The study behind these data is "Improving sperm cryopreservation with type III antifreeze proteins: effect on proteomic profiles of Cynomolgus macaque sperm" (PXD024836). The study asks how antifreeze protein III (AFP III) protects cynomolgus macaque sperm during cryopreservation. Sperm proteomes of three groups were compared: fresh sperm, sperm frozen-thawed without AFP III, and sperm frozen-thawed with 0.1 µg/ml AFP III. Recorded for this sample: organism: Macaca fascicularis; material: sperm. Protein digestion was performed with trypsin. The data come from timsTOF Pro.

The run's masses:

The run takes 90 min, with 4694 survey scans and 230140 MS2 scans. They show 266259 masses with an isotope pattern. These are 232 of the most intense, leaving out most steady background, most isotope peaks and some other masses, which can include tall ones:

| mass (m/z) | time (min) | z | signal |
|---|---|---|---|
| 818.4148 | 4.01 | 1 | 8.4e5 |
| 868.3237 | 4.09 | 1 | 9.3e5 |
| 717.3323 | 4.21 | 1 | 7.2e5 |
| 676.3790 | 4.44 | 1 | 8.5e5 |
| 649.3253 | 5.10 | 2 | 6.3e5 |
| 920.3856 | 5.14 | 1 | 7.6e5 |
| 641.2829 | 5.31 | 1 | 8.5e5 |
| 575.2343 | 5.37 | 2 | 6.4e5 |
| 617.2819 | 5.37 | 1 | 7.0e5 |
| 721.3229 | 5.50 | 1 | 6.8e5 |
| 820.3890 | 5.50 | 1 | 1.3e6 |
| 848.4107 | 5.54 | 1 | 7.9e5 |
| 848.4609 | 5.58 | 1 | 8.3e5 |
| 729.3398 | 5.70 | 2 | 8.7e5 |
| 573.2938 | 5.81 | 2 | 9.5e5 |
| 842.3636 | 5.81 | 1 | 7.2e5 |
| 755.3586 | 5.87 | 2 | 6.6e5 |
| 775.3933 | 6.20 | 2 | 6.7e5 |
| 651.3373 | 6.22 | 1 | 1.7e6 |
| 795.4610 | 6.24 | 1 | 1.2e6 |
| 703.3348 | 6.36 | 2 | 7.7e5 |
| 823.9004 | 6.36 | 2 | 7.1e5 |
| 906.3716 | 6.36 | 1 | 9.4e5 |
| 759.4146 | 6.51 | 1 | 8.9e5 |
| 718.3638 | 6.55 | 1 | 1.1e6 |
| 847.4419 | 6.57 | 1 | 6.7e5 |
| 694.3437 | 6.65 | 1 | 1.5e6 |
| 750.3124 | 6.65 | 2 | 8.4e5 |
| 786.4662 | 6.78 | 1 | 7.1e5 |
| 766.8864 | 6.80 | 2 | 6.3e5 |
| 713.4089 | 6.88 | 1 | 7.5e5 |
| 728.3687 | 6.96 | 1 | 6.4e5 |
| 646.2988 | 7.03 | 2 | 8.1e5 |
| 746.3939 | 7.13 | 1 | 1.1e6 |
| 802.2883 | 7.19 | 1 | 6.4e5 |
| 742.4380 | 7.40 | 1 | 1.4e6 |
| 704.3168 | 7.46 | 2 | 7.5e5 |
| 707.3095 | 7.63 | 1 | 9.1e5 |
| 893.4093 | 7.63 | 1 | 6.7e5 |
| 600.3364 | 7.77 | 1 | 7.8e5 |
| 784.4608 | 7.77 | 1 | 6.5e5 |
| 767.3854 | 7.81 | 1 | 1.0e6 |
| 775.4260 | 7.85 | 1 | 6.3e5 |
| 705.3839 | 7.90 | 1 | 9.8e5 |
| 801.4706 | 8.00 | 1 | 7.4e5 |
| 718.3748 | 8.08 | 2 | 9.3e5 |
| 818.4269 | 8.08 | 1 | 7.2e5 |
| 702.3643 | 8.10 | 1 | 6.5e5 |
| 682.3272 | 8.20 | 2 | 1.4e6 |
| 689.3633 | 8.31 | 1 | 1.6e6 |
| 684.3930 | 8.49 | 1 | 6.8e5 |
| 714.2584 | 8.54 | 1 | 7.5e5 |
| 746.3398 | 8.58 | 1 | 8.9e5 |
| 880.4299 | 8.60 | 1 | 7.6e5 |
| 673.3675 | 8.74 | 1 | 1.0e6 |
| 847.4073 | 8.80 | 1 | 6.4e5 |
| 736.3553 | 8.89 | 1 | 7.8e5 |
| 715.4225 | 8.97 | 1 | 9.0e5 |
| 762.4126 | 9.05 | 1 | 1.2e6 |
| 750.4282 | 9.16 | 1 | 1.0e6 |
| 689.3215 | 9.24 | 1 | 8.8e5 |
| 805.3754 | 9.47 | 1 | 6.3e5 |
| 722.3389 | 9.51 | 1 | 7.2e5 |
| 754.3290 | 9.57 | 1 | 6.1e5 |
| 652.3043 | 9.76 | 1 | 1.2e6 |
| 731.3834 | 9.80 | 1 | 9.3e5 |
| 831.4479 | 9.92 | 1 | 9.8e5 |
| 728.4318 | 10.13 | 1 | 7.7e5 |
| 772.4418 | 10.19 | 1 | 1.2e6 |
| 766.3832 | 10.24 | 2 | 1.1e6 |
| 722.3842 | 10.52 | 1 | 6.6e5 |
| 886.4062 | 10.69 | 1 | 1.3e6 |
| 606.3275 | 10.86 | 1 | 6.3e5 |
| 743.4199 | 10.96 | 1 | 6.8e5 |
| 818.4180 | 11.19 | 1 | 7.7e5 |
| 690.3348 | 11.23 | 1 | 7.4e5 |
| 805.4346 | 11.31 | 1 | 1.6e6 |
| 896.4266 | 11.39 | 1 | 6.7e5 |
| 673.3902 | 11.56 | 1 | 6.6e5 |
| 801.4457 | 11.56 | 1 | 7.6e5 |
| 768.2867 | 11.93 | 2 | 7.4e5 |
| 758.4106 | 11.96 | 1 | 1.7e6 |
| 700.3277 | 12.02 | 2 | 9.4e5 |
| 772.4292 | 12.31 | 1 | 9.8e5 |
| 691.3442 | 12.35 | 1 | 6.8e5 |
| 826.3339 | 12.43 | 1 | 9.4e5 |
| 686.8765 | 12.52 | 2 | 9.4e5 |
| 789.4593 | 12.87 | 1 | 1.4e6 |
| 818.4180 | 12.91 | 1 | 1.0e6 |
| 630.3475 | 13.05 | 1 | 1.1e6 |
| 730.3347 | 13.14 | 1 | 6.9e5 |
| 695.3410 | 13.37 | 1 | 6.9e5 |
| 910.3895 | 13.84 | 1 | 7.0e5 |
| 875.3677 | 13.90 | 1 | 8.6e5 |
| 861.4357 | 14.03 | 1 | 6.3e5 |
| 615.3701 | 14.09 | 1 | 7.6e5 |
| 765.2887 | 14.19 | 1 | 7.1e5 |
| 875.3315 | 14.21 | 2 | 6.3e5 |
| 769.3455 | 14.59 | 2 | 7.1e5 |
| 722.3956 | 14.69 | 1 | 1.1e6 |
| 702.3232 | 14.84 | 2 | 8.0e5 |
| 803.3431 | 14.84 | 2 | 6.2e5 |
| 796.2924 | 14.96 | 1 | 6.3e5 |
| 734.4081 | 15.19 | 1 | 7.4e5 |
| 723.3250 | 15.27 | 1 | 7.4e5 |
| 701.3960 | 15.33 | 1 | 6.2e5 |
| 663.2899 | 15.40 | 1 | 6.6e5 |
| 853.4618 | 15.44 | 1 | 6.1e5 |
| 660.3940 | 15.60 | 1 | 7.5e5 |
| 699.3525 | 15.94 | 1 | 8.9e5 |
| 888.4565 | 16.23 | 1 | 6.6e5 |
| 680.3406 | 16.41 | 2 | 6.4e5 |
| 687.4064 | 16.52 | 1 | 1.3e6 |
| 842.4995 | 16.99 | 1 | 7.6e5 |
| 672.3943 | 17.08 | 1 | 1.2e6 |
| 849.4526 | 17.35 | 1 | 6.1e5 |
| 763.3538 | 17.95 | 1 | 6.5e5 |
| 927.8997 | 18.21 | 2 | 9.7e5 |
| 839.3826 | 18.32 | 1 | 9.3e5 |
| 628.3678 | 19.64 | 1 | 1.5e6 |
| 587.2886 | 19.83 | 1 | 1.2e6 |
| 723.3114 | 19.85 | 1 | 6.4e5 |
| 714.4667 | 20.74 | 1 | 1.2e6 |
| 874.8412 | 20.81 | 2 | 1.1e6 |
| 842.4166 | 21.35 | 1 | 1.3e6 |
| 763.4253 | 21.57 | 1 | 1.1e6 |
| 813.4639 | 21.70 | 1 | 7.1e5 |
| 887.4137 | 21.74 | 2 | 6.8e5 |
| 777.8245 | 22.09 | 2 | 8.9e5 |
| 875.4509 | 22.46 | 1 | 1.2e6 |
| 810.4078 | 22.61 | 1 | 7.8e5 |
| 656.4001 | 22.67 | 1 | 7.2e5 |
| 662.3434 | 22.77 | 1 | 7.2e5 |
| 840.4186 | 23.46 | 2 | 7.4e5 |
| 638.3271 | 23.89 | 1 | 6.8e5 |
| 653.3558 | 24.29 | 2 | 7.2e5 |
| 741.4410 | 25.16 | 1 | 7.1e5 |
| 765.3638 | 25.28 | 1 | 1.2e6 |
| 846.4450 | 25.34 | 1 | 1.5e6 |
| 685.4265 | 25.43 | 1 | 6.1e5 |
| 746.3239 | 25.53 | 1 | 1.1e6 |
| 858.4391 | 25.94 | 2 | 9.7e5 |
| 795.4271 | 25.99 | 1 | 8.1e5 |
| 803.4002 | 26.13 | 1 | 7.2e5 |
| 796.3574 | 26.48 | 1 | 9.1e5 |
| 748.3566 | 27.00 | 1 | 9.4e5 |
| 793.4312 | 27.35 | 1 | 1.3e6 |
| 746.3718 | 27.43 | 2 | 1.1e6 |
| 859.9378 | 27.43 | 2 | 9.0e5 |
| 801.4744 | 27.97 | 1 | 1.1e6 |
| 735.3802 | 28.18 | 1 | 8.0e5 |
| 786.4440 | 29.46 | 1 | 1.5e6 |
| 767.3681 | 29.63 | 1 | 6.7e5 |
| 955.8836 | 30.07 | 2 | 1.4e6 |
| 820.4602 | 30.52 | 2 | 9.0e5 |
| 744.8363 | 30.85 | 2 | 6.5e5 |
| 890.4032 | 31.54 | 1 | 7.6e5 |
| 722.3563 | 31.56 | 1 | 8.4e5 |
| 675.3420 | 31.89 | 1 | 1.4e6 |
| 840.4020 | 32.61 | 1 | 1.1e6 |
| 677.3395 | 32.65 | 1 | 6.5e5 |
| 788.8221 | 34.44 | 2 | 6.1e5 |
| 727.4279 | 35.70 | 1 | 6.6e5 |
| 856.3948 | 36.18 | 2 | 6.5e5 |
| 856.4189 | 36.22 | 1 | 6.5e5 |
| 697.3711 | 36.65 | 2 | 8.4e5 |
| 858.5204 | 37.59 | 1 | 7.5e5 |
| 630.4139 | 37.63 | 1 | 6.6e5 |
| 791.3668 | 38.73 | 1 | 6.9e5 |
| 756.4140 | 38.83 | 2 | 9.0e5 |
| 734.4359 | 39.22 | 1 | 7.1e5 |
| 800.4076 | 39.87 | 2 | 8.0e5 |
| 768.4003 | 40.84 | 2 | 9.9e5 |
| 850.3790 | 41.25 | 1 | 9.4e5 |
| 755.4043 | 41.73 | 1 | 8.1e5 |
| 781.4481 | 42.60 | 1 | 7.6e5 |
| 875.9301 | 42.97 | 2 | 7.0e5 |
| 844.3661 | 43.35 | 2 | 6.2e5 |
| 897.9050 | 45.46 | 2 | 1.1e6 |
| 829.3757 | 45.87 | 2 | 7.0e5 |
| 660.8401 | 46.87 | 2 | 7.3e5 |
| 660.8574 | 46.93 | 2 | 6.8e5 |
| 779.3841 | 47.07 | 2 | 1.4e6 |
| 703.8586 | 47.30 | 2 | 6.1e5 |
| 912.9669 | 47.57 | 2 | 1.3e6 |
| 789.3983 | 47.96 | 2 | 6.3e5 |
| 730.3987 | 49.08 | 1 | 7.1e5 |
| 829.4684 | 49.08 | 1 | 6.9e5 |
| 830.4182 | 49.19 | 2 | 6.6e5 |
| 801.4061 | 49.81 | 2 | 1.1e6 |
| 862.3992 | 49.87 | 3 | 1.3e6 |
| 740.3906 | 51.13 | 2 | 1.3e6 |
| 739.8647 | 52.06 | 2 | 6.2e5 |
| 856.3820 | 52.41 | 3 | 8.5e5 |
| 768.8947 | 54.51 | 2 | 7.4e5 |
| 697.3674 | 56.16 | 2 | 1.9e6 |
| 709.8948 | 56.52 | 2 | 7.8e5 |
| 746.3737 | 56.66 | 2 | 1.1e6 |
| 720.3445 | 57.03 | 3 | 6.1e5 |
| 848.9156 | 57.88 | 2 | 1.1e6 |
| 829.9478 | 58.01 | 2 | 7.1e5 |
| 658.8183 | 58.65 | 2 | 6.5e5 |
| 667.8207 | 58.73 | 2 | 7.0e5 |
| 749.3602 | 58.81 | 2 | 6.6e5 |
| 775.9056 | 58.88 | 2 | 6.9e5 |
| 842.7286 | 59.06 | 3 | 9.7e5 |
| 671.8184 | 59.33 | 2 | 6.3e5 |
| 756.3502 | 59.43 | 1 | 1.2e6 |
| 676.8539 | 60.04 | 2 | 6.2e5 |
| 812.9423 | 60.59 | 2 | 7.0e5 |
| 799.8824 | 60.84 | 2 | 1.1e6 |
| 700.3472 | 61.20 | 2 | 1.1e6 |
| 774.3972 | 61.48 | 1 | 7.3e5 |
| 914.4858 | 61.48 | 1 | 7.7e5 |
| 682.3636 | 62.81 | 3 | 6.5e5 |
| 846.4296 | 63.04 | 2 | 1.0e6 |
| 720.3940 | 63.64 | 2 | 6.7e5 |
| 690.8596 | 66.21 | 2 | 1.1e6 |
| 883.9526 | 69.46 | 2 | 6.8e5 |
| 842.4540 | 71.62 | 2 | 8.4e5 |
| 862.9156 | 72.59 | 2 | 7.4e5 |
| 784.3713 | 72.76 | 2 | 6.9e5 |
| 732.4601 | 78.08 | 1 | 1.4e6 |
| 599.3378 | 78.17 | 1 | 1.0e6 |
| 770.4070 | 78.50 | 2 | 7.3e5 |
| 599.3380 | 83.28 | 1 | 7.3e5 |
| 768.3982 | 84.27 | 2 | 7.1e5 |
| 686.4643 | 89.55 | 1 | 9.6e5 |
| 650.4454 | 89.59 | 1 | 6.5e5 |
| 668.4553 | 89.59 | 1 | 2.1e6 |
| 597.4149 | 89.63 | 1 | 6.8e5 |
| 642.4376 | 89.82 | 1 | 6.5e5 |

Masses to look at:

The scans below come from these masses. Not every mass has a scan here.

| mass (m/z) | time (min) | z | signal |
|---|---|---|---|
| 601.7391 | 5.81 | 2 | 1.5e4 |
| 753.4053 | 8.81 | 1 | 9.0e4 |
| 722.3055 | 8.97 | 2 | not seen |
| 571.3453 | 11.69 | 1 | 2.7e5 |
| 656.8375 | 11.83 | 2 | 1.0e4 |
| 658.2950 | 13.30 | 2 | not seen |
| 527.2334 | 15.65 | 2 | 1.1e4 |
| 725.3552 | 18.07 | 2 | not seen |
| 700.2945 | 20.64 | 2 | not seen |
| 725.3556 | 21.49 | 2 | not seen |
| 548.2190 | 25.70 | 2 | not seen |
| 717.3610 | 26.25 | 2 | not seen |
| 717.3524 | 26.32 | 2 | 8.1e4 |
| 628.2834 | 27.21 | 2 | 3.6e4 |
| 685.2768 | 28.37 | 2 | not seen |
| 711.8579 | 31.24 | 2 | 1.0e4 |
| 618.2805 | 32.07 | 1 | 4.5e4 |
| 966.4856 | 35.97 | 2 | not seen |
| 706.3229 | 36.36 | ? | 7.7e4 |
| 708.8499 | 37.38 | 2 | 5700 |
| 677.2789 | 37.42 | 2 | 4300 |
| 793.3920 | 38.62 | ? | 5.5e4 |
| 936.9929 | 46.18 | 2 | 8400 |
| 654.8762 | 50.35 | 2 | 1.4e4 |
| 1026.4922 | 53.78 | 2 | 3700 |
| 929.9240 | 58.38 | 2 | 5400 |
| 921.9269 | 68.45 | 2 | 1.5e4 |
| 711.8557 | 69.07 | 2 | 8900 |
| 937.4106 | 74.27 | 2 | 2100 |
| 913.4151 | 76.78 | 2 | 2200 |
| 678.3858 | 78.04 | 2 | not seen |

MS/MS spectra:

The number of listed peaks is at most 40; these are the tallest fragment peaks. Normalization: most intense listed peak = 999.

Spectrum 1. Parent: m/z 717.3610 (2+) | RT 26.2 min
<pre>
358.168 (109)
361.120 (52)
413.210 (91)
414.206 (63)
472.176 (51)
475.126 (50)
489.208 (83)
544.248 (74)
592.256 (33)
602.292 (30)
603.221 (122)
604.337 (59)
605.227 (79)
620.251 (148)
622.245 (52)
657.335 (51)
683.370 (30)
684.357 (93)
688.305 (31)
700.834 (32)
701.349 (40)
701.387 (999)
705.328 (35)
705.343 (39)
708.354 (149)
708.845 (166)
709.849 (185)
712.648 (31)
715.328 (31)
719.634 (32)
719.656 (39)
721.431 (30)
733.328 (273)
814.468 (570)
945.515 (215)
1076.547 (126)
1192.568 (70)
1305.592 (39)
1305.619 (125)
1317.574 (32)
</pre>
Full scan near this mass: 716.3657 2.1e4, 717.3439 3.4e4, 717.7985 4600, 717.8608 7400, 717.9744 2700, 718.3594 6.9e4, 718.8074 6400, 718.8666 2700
Assignment: KNDMMLPSGALTR, almost certain, 99%
Labelled peaks: 604.34: y6, 701.39: y7 +P, 814.47: y8 +L, 945.52: y9 +M, 1076.55: y10 +M, 1305.62: y12 +ND, 358.17: b3 +KND, 489.21: b4 +M, 620.25: b5 +M, 733.33: b6 +L, 683.37: y7-H2O, 684.36: y7-NH3, 472.18: b4-NH3, 603.22: b5-NH3, 715.33: b6-H2O, 592.26: a5, 708.35: prec-H2O^2, 708.85: prec-NH3^2

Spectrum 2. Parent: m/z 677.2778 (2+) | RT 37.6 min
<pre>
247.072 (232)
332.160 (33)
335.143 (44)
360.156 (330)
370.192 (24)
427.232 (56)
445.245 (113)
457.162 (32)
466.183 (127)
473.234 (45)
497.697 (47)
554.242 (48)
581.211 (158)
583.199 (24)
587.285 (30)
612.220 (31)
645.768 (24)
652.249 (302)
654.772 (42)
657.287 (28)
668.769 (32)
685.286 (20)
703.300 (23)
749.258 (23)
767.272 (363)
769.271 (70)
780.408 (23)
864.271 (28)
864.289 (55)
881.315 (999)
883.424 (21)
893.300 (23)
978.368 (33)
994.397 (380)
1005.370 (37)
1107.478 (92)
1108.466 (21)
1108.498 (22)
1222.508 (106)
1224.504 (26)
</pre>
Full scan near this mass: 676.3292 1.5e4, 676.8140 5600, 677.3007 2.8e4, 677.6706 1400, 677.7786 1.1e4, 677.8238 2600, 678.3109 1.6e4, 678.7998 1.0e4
Assignment: MDLLNDADMC[+57.0215]R, almost certain, 99%
Labelled peaks: 335.14: y2 +C[+57.0215]R, 466.18: y3 +M, 581.21: y4 +D, 652.25: y5 +A, 767.27: y6 +D, 881.32: y7 +N, 994.40: y8 +L, 497.70: y8^2, 1107.48: y9 +L, 554.24: y9^2, 1222.51: y10 +D, 247.07: b2 +MD, 360.16: b3 +L, 473.23: b4 +L, 587.29: b5 +N, 749.26: y6-H2O, 864.29: y7-NH3, 685.29: b6-NH3, 332.16: a3, 445.25: a4, 668.77: prec-NH3^2

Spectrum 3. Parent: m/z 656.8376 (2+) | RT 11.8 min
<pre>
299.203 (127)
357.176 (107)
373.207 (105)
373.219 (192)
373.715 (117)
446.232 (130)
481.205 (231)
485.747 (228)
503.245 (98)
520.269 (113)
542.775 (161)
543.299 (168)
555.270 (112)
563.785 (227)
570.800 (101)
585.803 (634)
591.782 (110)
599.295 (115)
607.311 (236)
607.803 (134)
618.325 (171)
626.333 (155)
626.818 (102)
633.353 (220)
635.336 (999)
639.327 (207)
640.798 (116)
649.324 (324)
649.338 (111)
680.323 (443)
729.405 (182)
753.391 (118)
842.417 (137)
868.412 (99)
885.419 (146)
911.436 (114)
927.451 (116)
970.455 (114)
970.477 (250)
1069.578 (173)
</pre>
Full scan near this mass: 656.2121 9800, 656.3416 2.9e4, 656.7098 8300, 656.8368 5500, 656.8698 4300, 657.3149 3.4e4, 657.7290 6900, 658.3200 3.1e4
Assignment: VSLQDHLDKSK[+43.0058], less likely, 20%; alternatively VSLQDHLDK[+43.0058]SK, less likely, 20%
The fragments leave the site open.
Labelled peaks, taking the likeliest candidate: 520.27: y4, 633.35: y5 +L, 563.79: y9^2, 607.31: y10^2 +S, 680.32: b6, 503.25: y4-NH3, 753.39: y6-NH3, 868.41: y7-NH3, 555.27: y9-NH3^2, 357.18: LQD internal, 481.21: DHLD internal

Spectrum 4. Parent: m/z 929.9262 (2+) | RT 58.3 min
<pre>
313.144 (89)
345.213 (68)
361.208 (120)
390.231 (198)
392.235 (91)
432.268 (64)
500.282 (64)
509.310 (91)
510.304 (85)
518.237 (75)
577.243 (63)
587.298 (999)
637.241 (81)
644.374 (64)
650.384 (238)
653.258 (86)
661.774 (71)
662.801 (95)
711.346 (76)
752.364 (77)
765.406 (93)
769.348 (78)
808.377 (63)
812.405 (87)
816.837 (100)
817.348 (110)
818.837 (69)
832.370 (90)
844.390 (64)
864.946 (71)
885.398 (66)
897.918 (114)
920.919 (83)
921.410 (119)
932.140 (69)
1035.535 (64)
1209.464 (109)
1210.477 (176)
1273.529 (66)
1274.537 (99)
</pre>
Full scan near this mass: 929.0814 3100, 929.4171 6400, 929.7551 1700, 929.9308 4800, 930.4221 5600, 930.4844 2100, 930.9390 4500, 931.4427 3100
Assignment: LIYFIDDM[+15.9949]NMPEVDK, highly likely, 90%; alternatively LIYFIDDMNM[+15.9949]PEVDK, less likely, 5%
The fragments leave the site open.
Labelled peaks, taking the likeliest candidate: 361.21: y3 +VDK, 587.30: y5 +PE, 832.37: y7 +NM, 1209.46: y10 +DDM[+15.9949], 661.77: y11^2 +I, 816.84: y13^2 +YF, 390.23: b3 +LIY, 650.38: b5 +FI, 765.41: b6 +D, 653.26: y11-NH3^2, 897.92: prec-CH4SO^2, 920.92: prec-H2O^2, 921.41: prec-NH3^2

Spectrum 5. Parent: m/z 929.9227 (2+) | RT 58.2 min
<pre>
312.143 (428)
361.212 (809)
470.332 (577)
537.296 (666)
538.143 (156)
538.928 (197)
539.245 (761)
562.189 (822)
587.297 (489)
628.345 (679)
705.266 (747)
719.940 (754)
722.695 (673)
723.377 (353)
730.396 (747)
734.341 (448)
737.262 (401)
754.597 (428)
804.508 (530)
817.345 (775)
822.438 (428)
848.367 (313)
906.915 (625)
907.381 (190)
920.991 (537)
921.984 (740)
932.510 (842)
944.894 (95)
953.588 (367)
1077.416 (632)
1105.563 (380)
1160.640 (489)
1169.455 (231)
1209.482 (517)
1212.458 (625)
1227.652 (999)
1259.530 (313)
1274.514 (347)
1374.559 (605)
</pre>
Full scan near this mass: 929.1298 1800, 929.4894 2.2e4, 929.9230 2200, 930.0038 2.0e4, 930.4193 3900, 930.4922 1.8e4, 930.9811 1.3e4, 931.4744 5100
Assignment: LIYFIDDMNM[+15.9949]PEVDK, about even, 45%; alternatively LIYFIDDM[+15.9949]NMPEVDK, about even, 40%
The fragments leave the site open.
Labelled peaks, taking the likeliest candidate: 361.21: y3 +VDK, 587.30: y5 +PE, 734.34: y6 +M[+15.9949], 848.37: y7 +N, 1209.48: y10 +DDM, 1077.42: y9-NH3

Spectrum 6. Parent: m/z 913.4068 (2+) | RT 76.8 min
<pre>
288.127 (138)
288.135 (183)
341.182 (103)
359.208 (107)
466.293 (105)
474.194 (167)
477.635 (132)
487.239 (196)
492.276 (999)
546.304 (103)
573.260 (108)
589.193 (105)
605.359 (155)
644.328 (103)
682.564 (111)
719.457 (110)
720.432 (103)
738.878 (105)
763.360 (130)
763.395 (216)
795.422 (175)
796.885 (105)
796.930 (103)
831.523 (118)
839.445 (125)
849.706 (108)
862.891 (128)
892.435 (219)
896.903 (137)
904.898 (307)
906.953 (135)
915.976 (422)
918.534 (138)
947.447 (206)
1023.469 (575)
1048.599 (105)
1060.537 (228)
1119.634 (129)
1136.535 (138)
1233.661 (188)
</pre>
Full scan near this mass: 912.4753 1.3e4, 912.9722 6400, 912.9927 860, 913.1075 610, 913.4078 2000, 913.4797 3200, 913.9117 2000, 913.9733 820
Assignment: TWGEDTLMEYLENPK, highly likely, 90%
Labelled peaks: 763.40: y6, 892.44: y7 +E, 1023.47: y8 +M, 862.89: y14^2, 288.14: b2 +TW, 474.19: b4 +GE, 341.18: y3-NH3, 904.90: prec-NH3^2

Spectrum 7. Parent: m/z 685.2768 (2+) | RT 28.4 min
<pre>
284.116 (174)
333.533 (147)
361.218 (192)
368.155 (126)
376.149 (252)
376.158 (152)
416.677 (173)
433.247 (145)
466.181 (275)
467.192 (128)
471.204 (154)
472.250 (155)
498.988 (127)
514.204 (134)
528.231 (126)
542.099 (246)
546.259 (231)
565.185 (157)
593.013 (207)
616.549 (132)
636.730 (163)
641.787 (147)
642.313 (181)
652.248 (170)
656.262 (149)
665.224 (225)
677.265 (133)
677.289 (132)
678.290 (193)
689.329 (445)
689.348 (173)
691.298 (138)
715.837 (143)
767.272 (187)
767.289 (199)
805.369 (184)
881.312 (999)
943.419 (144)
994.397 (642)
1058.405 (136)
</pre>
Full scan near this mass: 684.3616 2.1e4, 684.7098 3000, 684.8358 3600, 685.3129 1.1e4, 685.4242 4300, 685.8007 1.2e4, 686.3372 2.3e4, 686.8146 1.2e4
Relative to scan 2, this peptide measures about 16.00 Da heavier. Shared peaks include that scan's y3, y5, y6, y7 and y8. Shifted by that mass: that scan's b3 to 376.15.
Assignment: M[+15.9949]DLLNDADMC[+57.0215]R, almost certain, 99%
Labelled peaks: 466.18: y3 +MC[+57.0215]R, 652.25: y5 +AD, 767.27: y6 +D, 881.31: y7 +N, 994.40: y8 +L, 376.15: b3 +M[+15.9949]DL

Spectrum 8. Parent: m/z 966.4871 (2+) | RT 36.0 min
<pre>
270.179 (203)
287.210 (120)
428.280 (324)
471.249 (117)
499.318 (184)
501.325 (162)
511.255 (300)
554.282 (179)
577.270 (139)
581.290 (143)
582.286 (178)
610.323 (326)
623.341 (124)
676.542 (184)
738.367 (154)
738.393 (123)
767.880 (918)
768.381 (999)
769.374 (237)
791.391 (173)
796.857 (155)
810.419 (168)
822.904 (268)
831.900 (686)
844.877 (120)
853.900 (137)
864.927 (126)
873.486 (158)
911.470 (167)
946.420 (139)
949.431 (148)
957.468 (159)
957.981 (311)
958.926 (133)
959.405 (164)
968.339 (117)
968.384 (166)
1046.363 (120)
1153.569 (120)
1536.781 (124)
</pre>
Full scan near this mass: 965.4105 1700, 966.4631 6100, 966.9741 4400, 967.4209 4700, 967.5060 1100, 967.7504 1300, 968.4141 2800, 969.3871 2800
Assignment: GLVQPGADQSGLAQVGAVQH, highly likely, 85%
Labelled peaks: 511.26: y5, 610.32: y6 +V, 738.39: y7 +Q, 767.88: y16^2, 831.90: y17^2 +Q, 270.18: b3 +GLV, 623.34: b7, 738.37: b8 +D, 822.90: y17-H2O^2, 957.47: prec-H2O^2, 957.98: prec-NH3^2, 768.38: y16^2 iso1

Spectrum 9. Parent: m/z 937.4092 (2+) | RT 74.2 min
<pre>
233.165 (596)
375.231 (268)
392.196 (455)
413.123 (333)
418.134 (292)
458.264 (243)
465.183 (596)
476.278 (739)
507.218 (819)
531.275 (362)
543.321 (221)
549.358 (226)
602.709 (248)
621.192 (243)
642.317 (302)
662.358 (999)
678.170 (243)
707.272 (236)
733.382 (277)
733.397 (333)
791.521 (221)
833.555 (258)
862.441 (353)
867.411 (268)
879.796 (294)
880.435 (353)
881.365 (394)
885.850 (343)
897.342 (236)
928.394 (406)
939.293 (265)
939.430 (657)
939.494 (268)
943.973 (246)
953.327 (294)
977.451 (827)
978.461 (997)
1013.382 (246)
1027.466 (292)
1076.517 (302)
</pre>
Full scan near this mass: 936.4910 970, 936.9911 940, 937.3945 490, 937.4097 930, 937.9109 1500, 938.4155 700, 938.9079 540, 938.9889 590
Assignment: LFMDC[+57.0215]MVDEAWTISR, almost certain, 99%
Labelled peaks: 375.23: y3 +ISR, 476.28: y4 +T, 662.36: y5 +W, 733.40: y6 +A, 862.44: y7 +E, 977.45: y8 +D, 1076.52: y9 +V, 392.20: b3 +LFM, 507.22: b4 +D, 897.34: b7 +C[+57.0215]MV, 458.26: y4-H2O, 233.17: a2, 928.39: prec-H2O^2, 978.46: y8 iso1

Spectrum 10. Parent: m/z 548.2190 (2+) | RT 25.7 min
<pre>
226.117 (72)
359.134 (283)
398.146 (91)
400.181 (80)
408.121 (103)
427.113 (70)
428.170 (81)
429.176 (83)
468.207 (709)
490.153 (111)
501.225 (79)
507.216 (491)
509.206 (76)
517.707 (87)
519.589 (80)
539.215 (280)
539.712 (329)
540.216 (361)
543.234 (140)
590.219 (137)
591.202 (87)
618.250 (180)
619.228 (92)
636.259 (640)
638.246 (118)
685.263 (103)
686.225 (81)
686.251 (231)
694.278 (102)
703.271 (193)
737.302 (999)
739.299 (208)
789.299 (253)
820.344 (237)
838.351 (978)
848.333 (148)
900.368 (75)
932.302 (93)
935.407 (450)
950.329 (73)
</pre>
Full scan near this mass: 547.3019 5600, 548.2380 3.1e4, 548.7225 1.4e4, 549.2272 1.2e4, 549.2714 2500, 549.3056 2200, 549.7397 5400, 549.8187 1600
Assignment: C[+57.0215]PTTENMDK, almost certain, 99%
Labelled peaks: 507.22: y4, 636.26: y5 +E, 737.30: y6 +T, 838.35: y7 +T, 935.41: y8 +P, 468.21: y8^2, 359.13: b3 +C[+57.0215]PT, 703.27: b6 +TEN, 618.25: y5-H2O, 619.23: y5-NH3, 820.34: y7-H2O, 685.26: b6-H2O, 686.23: b6-NH3, 932.30: b8-NH3, 539.22: prec-H2O^2, 539.71: prec-NH3^2, 490.15: ENMD internal, 543.23: PTTEN internal, 540.22: prec-NH3^2 iso1

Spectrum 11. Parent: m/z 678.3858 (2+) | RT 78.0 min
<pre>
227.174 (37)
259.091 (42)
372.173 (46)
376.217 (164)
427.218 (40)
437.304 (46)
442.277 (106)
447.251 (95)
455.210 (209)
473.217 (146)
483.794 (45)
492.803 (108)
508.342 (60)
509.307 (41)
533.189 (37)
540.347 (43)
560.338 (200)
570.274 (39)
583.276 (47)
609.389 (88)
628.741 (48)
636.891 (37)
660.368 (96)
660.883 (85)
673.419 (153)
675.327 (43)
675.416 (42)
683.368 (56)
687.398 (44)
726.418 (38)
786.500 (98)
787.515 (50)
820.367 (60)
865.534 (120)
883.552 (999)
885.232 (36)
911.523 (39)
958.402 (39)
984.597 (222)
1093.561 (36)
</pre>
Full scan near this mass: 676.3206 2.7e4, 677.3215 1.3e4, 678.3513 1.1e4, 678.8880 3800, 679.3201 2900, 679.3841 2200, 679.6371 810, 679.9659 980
Assignment: EELTPLILATQK, almost certain, 99%
Labelled peaks: 376.22: y3 +TQK, 447.25: y4 +A, 560.34: y5 +L, 673.42: y6 +I, 786.50: y7 +L, 883.55: y8 +P, 442.28: y8^2, 984.60: y9 +T, 492.80: y9^2, 259.09: b2 +EE, 372.17: b3 +L, 473.22: b4 +T, 570.27: b5 +P, 683.37: b6 +L, 865.53: y8-H2O, 483.79: y9-H2O^2, 540.35: y10-H2O^2, 455.21: b4-H2O, 227.17: LI internal, 508.34: PLILA internal, 609.39: PLILAT internal

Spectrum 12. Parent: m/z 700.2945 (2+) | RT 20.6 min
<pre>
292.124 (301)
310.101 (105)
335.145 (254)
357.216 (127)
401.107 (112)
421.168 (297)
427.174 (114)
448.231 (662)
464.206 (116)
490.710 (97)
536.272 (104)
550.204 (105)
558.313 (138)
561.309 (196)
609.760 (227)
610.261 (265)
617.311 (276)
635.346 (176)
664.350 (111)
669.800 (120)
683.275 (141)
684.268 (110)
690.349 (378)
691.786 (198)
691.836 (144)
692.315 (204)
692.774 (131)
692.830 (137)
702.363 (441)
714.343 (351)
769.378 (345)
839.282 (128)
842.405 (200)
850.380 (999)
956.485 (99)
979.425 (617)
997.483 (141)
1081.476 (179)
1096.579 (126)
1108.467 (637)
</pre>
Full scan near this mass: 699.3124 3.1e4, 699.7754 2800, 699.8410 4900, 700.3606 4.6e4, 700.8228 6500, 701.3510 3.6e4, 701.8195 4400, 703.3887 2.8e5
Assignment: YQEEC[+57.0215]EILC[+57.0215]R, almost certain, 99%
Labelled peaks: 335.15: y2 +C[+57.0215]R, 448.23: y3 +L, 561.31: y4 +I, 690.35: y5 +E, 850.38: y6 +C[+57.0215], 979.43: y7 +E, 1108.47: y8 +E, 292.12: b2 +YQ, 421.17: b3 +E, 550.20: b4 +E, 839.28: b6 +C[+57.0215]E, 609.76: y9-H2O^2, 610.26: y9-NH3^2, 691.79: prec-NH3^2

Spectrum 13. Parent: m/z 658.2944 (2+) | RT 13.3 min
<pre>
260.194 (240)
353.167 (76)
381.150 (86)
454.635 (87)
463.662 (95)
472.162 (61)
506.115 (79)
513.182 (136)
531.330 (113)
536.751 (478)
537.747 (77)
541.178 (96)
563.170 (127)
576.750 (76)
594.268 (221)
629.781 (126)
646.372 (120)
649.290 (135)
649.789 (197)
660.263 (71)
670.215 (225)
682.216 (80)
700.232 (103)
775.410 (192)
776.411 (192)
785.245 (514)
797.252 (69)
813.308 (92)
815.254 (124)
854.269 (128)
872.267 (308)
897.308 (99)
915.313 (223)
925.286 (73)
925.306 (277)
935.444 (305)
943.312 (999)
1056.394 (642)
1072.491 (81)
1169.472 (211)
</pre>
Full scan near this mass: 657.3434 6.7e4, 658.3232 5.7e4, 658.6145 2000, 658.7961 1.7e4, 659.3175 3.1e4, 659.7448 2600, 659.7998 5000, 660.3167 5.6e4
Assignment: GADHC[+57.0215]EDSAILK, almost certain, 99%
Labelled peaks: 260.19: y2 +LK, 646.37: y6, 775.41: y7 +E, 935.44: y8 +C[+57.0215], 1072.49: y9 +H, 536.75: y9^2, 594.27: y10^2 +D, 629.78: y11^2 +A, 381.15: b4, 541.18: b5 +C[+57.0215], 670.22: b6 +E, 785.25: b7 +D, 872.27: b8 +S, 943.31: b9 +A, 472.16: b9^2, 1056.39: b10 +I, 1169.47: b11 +L, 854.27: b8-H2O, 925.31: b9-H2O, 513.18: a5, 915.31: a9, 649.29: prec-H2O^2, 649.79: prec-NH3^2, 776.41: y7 iso1

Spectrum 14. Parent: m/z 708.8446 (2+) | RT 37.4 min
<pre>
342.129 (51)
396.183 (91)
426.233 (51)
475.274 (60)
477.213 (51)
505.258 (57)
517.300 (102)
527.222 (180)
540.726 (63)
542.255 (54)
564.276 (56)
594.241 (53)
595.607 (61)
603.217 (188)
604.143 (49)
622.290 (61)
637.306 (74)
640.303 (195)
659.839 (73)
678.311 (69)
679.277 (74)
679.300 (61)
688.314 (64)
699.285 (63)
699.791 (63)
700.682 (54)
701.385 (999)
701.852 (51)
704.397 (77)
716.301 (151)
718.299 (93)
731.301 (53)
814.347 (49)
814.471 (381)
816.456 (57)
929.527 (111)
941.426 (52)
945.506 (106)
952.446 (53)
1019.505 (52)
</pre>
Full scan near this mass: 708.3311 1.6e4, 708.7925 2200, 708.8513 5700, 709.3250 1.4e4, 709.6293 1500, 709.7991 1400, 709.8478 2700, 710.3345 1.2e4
Assignment: KN[-17.0265]DMMLPSGALTR, less likely, 30%
Labelled peaks: 517.30: y5, 701.39: y7 +PS, 814.47: y8 +L, 945.51: y9 +M, 603.22: b5, 716.30: b6 +L

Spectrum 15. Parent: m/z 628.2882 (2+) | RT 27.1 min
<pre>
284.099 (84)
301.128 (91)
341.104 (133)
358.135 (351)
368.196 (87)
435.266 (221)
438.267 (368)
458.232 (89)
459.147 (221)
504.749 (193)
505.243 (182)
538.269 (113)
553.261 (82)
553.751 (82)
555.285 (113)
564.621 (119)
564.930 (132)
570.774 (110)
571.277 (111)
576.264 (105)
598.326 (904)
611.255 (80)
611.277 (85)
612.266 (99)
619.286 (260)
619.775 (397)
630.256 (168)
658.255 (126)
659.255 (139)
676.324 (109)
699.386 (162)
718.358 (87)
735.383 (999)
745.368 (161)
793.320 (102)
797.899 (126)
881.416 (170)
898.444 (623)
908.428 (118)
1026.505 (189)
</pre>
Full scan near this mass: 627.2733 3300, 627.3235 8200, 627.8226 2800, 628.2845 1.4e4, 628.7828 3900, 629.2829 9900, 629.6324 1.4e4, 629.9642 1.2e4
Assignment: DNQYHYFLR, almost certain, 99%
Labelled peaks: 435.27: y3 +FLR, 598.33: y4 +Y, 735.38: y5 +H, 368.20: y5^2, 898.44: y6 +Y, 1026.51: y7 +Q, 570.77: y8^2 +N, 358.14: b3 +DNQ, 658.26: b5 +YH, 718.36: y5-NH3, 881.42: y6-NH3, 505.24: y7-NH3^2, 341.10: b3-NH3, 630.26: a5, 619.29: prec-H2O^2, 619.78: prec-NH3^2, 301.13: YH internal, 611.26: YHYF internal, 571.28: y8^2 iso1

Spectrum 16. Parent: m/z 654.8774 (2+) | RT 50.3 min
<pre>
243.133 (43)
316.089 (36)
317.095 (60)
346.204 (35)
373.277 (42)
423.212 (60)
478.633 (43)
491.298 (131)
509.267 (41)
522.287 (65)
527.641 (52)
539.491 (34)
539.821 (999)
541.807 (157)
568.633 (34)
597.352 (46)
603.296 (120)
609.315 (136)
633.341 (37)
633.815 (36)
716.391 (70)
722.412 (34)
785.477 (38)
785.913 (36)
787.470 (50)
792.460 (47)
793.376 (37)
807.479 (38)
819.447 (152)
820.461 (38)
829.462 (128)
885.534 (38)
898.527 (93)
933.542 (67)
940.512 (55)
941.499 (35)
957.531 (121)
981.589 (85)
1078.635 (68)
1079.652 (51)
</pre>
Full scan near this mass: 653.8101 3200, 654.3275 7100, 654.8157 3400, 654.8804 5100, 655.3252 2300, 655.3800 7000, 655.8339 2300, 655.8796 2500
Assignment: MVPPVEVSPLIK, about even, 55%
Labelled peaks: 373.28: y3 +LIK, 785.48: y7, 981.59: y9 +PV, 491.30: y9^2, 1078.64: y10 +P, 539.82: y10^2, 522.29: PPVEV internal, 609.32: PPVEVS internal

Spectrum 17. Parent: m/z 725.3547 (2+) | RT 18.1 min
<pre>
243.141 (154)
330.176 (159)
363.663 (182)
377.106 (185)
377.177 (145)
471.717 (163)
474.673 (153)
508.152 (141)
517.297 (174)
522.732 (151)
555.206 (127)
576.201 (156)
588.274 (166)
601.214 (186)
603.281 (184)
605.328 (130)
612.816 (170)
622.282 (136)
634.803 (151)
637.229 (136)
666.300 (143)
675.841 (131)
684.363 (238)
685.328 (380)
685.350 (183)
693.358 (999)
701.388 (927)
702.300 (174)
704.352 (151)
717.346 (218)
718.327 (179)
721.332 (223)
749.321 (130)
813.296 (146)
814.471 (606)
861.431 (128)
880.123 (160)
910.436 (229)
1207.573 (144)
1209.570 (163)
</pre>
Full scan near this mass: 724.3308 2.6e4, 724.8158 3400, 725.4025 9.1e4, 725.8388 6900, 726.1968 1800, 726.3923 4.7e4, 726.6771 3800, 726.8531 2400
Assignment: KNDM[+15.9949]MLPSGALTR, about even, 50%; alternatively KNDMM[+15.9949]LPSGALTR, about even, 40%
The fragments leave the site open.
Labelled peaks, taking the likeliest candidate: 517.30: y5, 701.39: y7 +PS, 814.47: y8 +L, 1207.57: y11 +DM[+15.9949]M, 243.14: b2 +KN, 749.32: b6, 684.36: y7-NH3, 685.33: b6-CH4SO, 330.18: a3, 721.33: a6, 693.36: prec-CH4SO^2, 508.15: NDM[+15.9949]M internal

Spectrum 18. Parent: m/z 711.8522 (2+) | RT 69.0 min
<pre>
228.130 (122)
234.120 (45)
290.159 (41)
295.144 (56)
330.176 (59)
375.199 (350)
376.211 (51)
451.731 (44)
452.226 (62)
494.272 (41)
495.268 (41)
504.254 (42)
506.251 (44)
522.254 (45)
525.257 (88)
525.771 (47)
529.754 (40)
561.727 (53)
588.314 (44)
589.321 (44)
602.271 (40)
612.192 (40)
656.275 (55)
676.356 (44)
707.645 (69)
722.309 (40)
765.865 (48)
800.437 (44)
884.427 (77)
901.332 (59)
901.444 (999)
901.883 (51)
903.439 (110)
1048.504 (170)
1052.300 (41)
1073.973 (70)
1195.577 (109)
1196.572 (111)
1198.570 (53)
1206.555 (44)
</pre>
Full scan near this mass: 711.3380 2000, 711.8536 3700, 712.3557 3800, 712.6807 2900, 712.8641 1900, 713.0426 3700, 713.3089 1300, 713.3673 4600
Assignment: INFFPESWLNR, more likely than not, 80%
Labelled peaks: 588.31: y4, 901.44: y7 +PES, 1048.50: y8 +F, 1195.58: y9 +F, 228.13: b2 +IN, 375.20: b3 +F, 522.25: b4 +F, 884.43: y7-NH3, 504.25: b4-H2O, 494.27: a4, 1196.57: y9 iso1

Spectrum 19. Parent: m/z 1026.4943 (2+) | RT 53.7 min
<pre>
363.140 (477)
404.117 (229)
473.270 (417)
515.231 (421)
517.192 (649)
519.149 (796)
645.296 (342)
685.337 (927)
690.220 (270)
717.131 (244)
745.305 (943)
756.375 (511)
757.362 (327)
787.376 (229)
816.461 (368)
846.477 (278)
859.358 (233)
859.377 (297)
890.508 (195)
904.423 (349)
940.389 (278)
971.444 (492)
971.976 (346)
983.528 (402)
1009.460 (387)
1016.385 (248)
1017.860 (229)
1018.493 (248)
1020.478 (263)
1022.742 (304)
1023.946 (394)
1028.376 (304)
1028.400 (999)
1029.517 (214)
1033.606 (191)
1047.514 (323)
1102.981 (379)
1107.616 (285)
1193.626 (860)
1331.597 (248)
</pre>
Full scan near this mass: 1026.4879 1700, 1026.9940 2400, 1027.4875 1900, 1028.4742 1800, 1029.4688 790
Assignment: DC[+57.0215]QDLLNPNLLAGIHC[+57.0215]AK, highly likely, 90%
Labelled peaks: 515.23: y4, 685.34: y6 +GI, 756.38: y7 +A, 1193.63: y11, 404.12: b3 +DC[+57.0215]Q, 519.15: b4 +D, 745.31: b6 +LL, 859.36: b7 +N

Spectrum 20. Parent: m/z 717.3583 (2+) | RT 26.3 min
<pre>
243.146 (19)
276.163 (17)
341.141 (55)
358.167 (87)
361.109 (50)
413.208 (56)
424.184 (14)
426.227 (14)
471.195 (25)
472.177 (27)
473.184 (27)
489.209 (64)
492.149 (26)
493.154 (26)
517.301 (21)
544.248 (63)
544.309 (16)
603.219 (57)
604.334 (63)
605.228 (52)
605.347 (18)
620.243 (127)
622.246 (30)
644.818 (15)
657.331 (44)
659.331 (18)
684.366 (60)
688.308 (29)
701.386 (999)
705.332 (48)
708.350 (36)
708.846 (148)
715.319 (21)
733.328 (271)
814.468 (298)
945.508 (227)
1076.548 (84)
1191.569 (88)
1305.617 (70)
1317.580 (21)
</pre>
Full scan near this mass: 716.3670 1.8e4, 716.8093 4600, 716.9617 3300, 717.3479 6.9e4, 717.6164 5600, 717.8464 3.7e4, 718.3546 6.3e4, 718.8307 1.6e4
The same precursor as scan 1 and at about the same time. Shared peaks include that scan's b5, b6, y6, y7, y8, y9, y10 and y12.
Assignment: KNDMMLPSGALTR, almost certain, 99%
Labelled peaks: 276.16: y2 +TR, 517.30: y5 +GAL, 604.33: y6 +S, 701.39: y7 +P, 814.47: y8 +L, 945.51: y9 +M, 1076.55: y10 +M, 1191.57: y11 +D, 1305.62: y12 +N, 243.15: b2 +KN, 358.17: b3 +D, 489.21: b4 +M, 620.24: b5 +M, 733.33: b6 +L, 684.37: y7-NH3, 341.14: b3-NH3, 471.20: b4-H2O, 472.18: b4-NH3, 603.22: b5-NH3, 715.32: b6-H2O, 705.33: a6, 708.35: prec-H2O^2, 708.85: prec-NH3^2, 426.23: PSGAL internal, 492.15: NDMM internal

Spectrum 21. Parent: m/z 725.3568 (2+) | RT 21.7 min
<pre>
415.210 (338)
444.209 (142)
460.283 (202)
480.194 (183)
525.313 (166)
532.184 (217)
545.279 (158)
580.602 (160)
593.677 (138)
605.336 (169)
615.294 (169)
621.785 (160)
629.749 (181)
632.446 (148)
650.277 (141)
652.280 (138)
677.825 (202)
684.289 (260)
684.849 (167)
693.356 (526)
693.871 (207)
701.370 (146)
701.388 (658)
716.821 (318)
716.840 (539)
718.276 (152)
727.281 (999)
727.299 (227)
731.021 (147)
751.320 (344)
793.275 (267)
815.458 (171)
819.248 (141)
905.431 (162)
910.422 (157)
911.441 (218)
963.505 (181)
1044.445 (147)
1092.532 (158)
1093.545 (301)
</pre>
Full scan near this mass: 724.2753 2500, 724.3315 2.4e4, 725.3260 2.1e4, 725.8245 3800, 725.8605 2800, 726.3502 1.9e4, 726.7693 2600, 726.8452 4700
Assignment: KNDM[+15.9949]MLPSGALTR, about even, 45%; alternatively KNDMM[+15.9949]LPSGALTR, about even, 45%
The fragments leave the site open.
Labelled peaks, taking the likeliest candidate: 460.28: y4, 701.39: y7 +PSG, 1092.53: y10 +M[+15.9949]ML, 1044.45: b10-NH3, 716.84: prec-NH3^2

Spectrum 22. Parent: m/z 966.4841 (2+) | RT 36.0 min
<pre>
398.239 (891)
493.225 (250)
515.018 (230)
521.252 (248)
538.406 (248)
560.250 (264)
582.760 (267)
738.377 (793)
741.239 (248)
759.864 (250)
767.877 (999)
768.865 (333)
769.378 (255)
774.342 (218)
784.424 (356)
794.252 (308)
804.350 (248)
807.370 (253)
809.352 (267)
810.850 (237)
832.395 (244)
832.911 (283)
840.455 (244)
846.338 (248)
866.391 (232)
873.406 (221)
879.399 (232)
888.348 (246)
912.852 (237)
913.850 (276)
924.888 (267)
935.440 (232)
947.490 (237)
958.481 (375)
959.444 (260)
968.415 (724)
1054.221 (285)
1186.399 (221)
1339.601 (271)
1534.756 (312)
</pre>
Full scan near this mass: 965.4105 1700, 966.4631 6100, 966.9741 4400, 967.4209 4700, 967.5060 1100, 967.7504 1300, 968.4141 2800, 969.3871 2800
Assignment: unassigned

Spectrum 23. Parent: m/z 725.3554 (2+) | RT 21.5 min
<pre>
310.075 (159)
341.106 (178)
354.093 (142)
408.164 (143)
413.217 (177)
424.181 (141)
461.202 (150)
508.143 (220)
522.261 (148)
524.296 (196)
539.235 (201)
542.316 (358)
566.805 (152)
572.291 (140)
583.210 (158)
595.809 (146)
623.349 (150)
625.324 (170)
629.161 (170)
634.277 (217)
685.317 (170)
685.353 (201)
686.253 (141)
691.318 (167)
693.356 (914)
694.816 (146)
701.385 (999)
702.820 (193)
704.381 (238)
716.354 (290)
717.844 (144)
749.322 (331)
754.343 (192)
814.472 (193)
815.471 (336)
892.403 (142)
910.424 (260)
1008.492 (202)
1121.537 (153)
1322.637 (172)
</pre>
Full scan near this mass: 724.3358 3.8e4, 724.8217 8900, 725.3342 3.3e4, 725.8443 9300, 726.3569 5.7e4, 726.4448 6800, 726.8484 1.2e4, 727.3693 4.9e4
Assignment: KNDM[+15.9949]MLPSGALTR, about even, 40%; alternatively KNDMM[+15.9949]LPSGALTR, less likely, 20%
The fragments leave the site open.
Labelled peaks, taking the likeliest candidate: 701.39: y7, 814.47: y8 +L, 749.32: b6, 716.35: prec-H2O^2

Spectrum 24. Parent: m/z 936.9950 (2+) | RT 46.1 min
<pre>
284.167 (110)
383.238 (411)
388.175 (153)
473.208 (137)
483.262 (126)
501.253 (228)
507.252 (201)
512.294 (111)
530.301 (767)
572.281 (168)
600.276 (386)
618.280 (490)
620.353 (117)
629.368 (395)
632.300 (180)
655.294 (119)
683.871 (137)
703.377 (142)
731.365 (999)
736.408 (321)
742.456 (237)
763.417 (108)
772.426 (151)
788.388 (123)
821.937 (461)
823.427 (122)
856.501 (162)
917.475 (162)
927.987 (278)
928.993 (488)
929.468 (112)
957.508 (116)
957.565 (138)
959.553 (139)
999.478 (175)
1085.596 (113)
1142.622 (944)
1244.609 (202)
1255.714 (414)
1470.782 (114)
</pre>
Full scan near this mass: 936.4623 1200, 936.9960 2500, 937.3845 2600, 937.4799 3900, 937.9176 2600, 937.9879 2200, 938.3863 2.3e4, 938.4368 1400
Assignment: MVTASQLGQTNLVFVHK, almost certain, 99%
Labelled peaks: 284.17: y2 +HK, 383.24: y3 +V, 530.30: y4 +F, 629.37: y5 +V, 742.46: y6 +L, 856.50: y7 +N, 1085.60: y9 +QT, 1142.62: y10 +G, 1255.71: y11 +L, 1470.78: y13 +SQ, 821.94: y15^2 +TA, 618.28: b6, 731.37: b7 +L, 788.39: b8 +G, 1244.61: b12, 512.29: y4-H2O, 683.87: y12-NH3^2, 600.28: b6-H2O, 999.48: b10-H2O, 927.99: prec-H2O^2, 388.18: TASQ internal, 483.26: VFVH internal

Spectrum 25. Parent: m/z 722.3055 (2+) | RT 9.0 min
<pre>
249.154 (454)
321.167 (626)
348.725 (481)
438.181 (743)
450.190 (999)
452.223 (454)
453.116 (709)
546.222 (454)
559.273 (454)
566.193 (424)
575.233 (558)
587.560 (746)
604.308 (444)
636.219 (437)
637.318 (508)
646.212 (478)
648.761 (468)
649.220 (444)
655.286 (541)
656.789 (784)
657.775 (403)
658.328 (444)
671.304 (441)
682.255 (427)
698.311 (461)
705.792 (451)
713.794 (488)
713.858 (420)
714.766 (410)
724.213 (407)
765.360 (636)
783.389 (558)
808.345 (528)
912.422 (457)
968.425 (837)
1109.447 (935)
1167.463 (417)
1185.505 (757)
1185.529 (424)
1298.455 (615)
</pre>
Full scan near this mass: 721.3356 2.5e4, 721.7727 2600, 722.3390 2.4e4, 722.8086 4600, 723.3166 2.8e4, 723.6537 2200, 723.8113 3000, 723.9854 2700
Assignment: MQDTGFKGEDMGK, about even, 60%
Labelled peaks: 656.79: y12^2, 1109.45: b10, 546.22: b10-H2O^2, 713.79: prec-NH3^2

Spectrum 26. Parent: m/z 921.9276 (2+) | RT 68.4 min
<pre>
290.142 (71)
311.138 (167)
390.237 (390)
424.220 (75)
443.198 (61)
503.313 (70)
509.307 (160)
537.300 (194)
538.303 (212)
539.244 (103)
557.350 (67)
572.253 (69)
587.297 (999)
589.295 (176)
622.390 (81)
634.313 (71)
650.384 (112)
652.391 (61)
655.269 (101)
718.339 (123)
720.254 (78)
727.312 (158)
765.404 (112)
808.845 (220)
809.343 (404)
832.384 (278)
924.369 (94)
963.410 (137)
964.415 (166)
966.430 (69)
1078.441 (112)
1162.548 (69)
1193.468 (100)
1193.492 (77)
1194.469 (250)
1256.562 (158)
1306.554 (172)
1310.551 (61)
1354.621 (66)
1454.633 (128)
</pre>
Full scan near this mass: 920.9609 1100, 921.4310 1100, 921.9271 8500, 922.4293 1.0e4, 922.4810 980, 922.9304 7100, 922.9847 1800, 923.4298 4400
Relative to scan 4, this peptide measures about 16.00 Da lighter. Shared peaks include that scan's b3, b5, b6, y5 and y7. Shifted by that mass, divided by the ion's charge: scan 4's y10 to 1193.49, y13^2 to 808.85.
Assignment: LIYFIDDMNMPEVDK, almost certain, 99%
Labelled peaks: 587.30: y5, 718.34: y6 +M, 832.38: y7 +N, 963.41: y8 +M, 1078.44: y9 +D, 1193.49: y10 +D, 1306.55: y11 +I, 727.31: y12^2 +F, 808.85: y13^2 +Y, 390.24: b3 +LIY, 537.30: b4 +F, 650.38: b5 +I, 765.40: b6 +D, 1256.56: b10, 509.31: a4, 622.39: a5, 311.14: YF internal, 424.22: IYF internal, 539.24: YFID internal, 809.34: y13^2 iso1, 964.42: y8 iso1

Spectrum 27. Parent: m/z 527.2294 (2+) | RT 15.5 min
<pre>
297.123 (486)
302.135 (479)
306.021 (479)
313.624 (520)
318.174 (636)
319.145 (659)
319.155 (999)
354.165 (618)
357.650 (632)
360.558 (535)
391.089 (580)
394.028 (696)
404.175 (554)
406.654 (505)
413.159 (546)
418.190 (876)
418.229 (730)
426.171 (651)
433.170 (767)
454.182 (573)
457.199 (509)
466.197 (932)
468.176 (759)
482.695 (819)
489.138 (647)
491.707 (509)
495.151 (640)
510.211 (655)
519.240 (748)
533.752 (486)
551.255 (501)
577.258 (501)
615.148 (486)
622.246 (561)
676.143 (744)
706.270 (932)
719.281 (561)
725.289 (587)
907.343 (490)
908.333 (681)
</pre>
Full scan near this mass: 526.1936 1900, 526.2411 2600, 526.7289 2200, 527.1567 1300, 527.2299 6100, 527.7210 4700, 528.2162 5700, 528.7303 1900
Assignment: none found

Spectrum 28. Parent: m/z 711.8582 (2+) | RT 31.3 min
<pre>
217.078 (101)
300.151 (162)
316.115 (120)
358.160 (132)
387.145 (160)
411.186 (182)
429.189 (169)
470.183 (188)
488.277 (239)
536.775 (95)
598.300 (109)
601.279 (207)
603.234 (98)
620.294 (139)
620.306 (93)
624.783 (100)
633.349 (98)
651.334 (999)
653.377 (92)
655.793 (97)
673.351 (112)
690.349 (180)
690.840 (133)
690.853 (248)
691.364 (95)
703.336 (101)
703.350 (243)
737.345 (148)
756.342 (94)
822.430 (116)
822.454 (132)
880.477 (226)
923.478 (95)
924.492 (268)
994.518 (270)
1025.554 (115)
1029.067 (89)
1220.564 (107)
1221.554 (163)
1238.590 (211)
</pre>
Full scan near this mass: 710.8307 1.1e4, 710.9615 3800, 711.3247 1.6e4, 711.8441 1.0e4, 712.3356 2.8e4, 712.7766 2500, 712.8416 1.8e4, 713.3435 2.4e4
Assignment: ALDEATK[+43.0058]YALER, highly likely, 90%
Labelled peaks: 488.28: y4, 651.33: y5 +Y, 822.45: y6 +K[+43.0058], 923.48: y7 +T, 994.52: y8 +A, 1238.59: y10 +DE, 300.15: b3 +ALD, 429.19: b4 +E, 601.28: b6 +AT, 1220.56: y10-H2O, 1221.55: y10-NH3, 411.19: b4-H2O, 703.35: prec-NH3^2

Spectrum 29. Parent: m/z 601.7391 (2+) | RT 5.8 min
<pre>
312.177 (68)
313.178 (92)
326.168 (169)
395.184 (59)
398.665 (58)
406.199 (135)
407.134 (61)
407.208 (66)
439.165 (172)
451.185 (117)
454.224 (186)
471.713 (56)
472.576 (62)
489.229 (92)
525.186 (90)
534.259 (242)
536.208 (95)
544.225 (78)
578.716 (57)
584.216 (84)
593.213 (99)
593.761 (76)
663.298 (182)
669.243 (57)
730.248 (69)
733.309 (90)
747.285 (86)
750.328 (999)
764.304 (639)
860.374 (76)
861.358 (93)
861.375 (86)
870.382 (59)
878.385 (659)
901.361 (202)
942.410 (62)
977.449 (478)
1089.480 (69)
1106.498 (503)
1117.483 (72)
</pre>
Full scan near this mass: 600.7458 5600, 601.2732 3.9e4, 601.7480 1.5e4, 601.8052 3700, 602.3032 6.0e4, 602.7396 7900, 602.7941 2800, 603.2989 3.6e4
Assignment: DWHYC[+57.0215]EHR, almost certain, 98%
Labelled peaks: 312.18: y2 +HR, 764.30: y5 +YC[+57.0215]E, 901.36: y6 +H, 451.19: y6^2, 544.23: y7^2 +W, 439.17: b3 +DWH, 747.29: y5-NH3, 584.22: b4-H2O, 593.21: prec-NH3^2

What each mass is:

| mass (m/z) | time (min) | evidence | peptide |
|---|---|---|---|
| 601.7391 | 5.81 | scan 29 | DWHYC[+57.0215]EHR |
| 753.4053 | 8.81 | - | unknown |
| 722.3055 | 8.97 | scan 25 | MQDTGFKGEDMGK (uncertain) |
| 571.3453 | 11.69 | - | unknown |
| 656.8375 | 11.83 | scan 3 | VSLQDHLDKSK[+43.0058] (only a guess) |
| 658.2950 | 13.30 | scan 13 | GADHC[+57.0215]EDSAILK |
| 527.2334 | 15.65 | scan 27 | unknown |
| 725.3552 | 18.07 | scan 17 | KNDM[+15.9949]MLPSGALTR (site uncertain) |
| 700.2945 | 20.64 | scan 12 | YQEEC[+57.0215]EILC[+57.0215]R |
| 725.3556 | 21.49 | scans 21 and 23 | KNDM[+15.9949]MLPSGALTR (site uncertain) |
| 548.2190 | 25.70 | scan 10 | C[+57.0215]PTTENMDK |
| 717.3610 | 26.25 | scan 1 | KNDMMLPSGALTR |
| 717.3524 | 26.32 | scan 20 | KNDMMLPSGALTR |
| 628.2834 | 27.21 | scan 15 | DNQYHYFLR |
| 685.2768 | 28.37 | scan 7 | M[+15.9949]DLLNDADMC[+57.0215]R |
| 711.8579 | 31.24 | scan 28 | ALDEATK[+43.0058]YALER |
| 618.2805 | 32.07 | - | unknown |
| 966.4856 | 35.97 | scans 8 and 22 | GLVQPGADQSGLAQVGAVQH |
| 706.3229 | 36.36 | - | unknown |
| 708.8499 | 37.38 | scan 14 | KN[-17.0265]DMMLPSGALTR (only a guess) |
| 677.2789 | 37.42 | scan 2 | MDLLNDADMC[+57.0215]R |
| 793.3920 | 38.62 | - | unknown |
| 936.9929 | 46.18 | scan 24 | MVTASQLGQTNLVFVHK |
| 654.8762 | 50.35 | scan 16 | MVPPVEVSPLIK (uncertain) |
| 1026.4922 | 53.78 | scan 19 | DC[+57.0215]QDLLNPNLLAGIHC[+57.0215]AK |
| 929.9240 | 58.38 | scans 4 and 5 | LIYFIDDM[+15.9949]NMPEVDK (site uncertain) |
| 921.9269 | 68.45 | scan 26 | LIYFIDDMNMPEVDK |
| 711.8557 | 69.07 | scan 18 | INFFPESWLNR (uncertain) |
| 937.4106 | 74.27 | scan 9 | LFMDC[+57.0215]MVDEAWTISR |
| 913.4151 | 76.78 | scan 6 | TWGEDTLMEYLENPK |
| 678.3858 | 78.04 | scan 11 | EELTPLILATQK |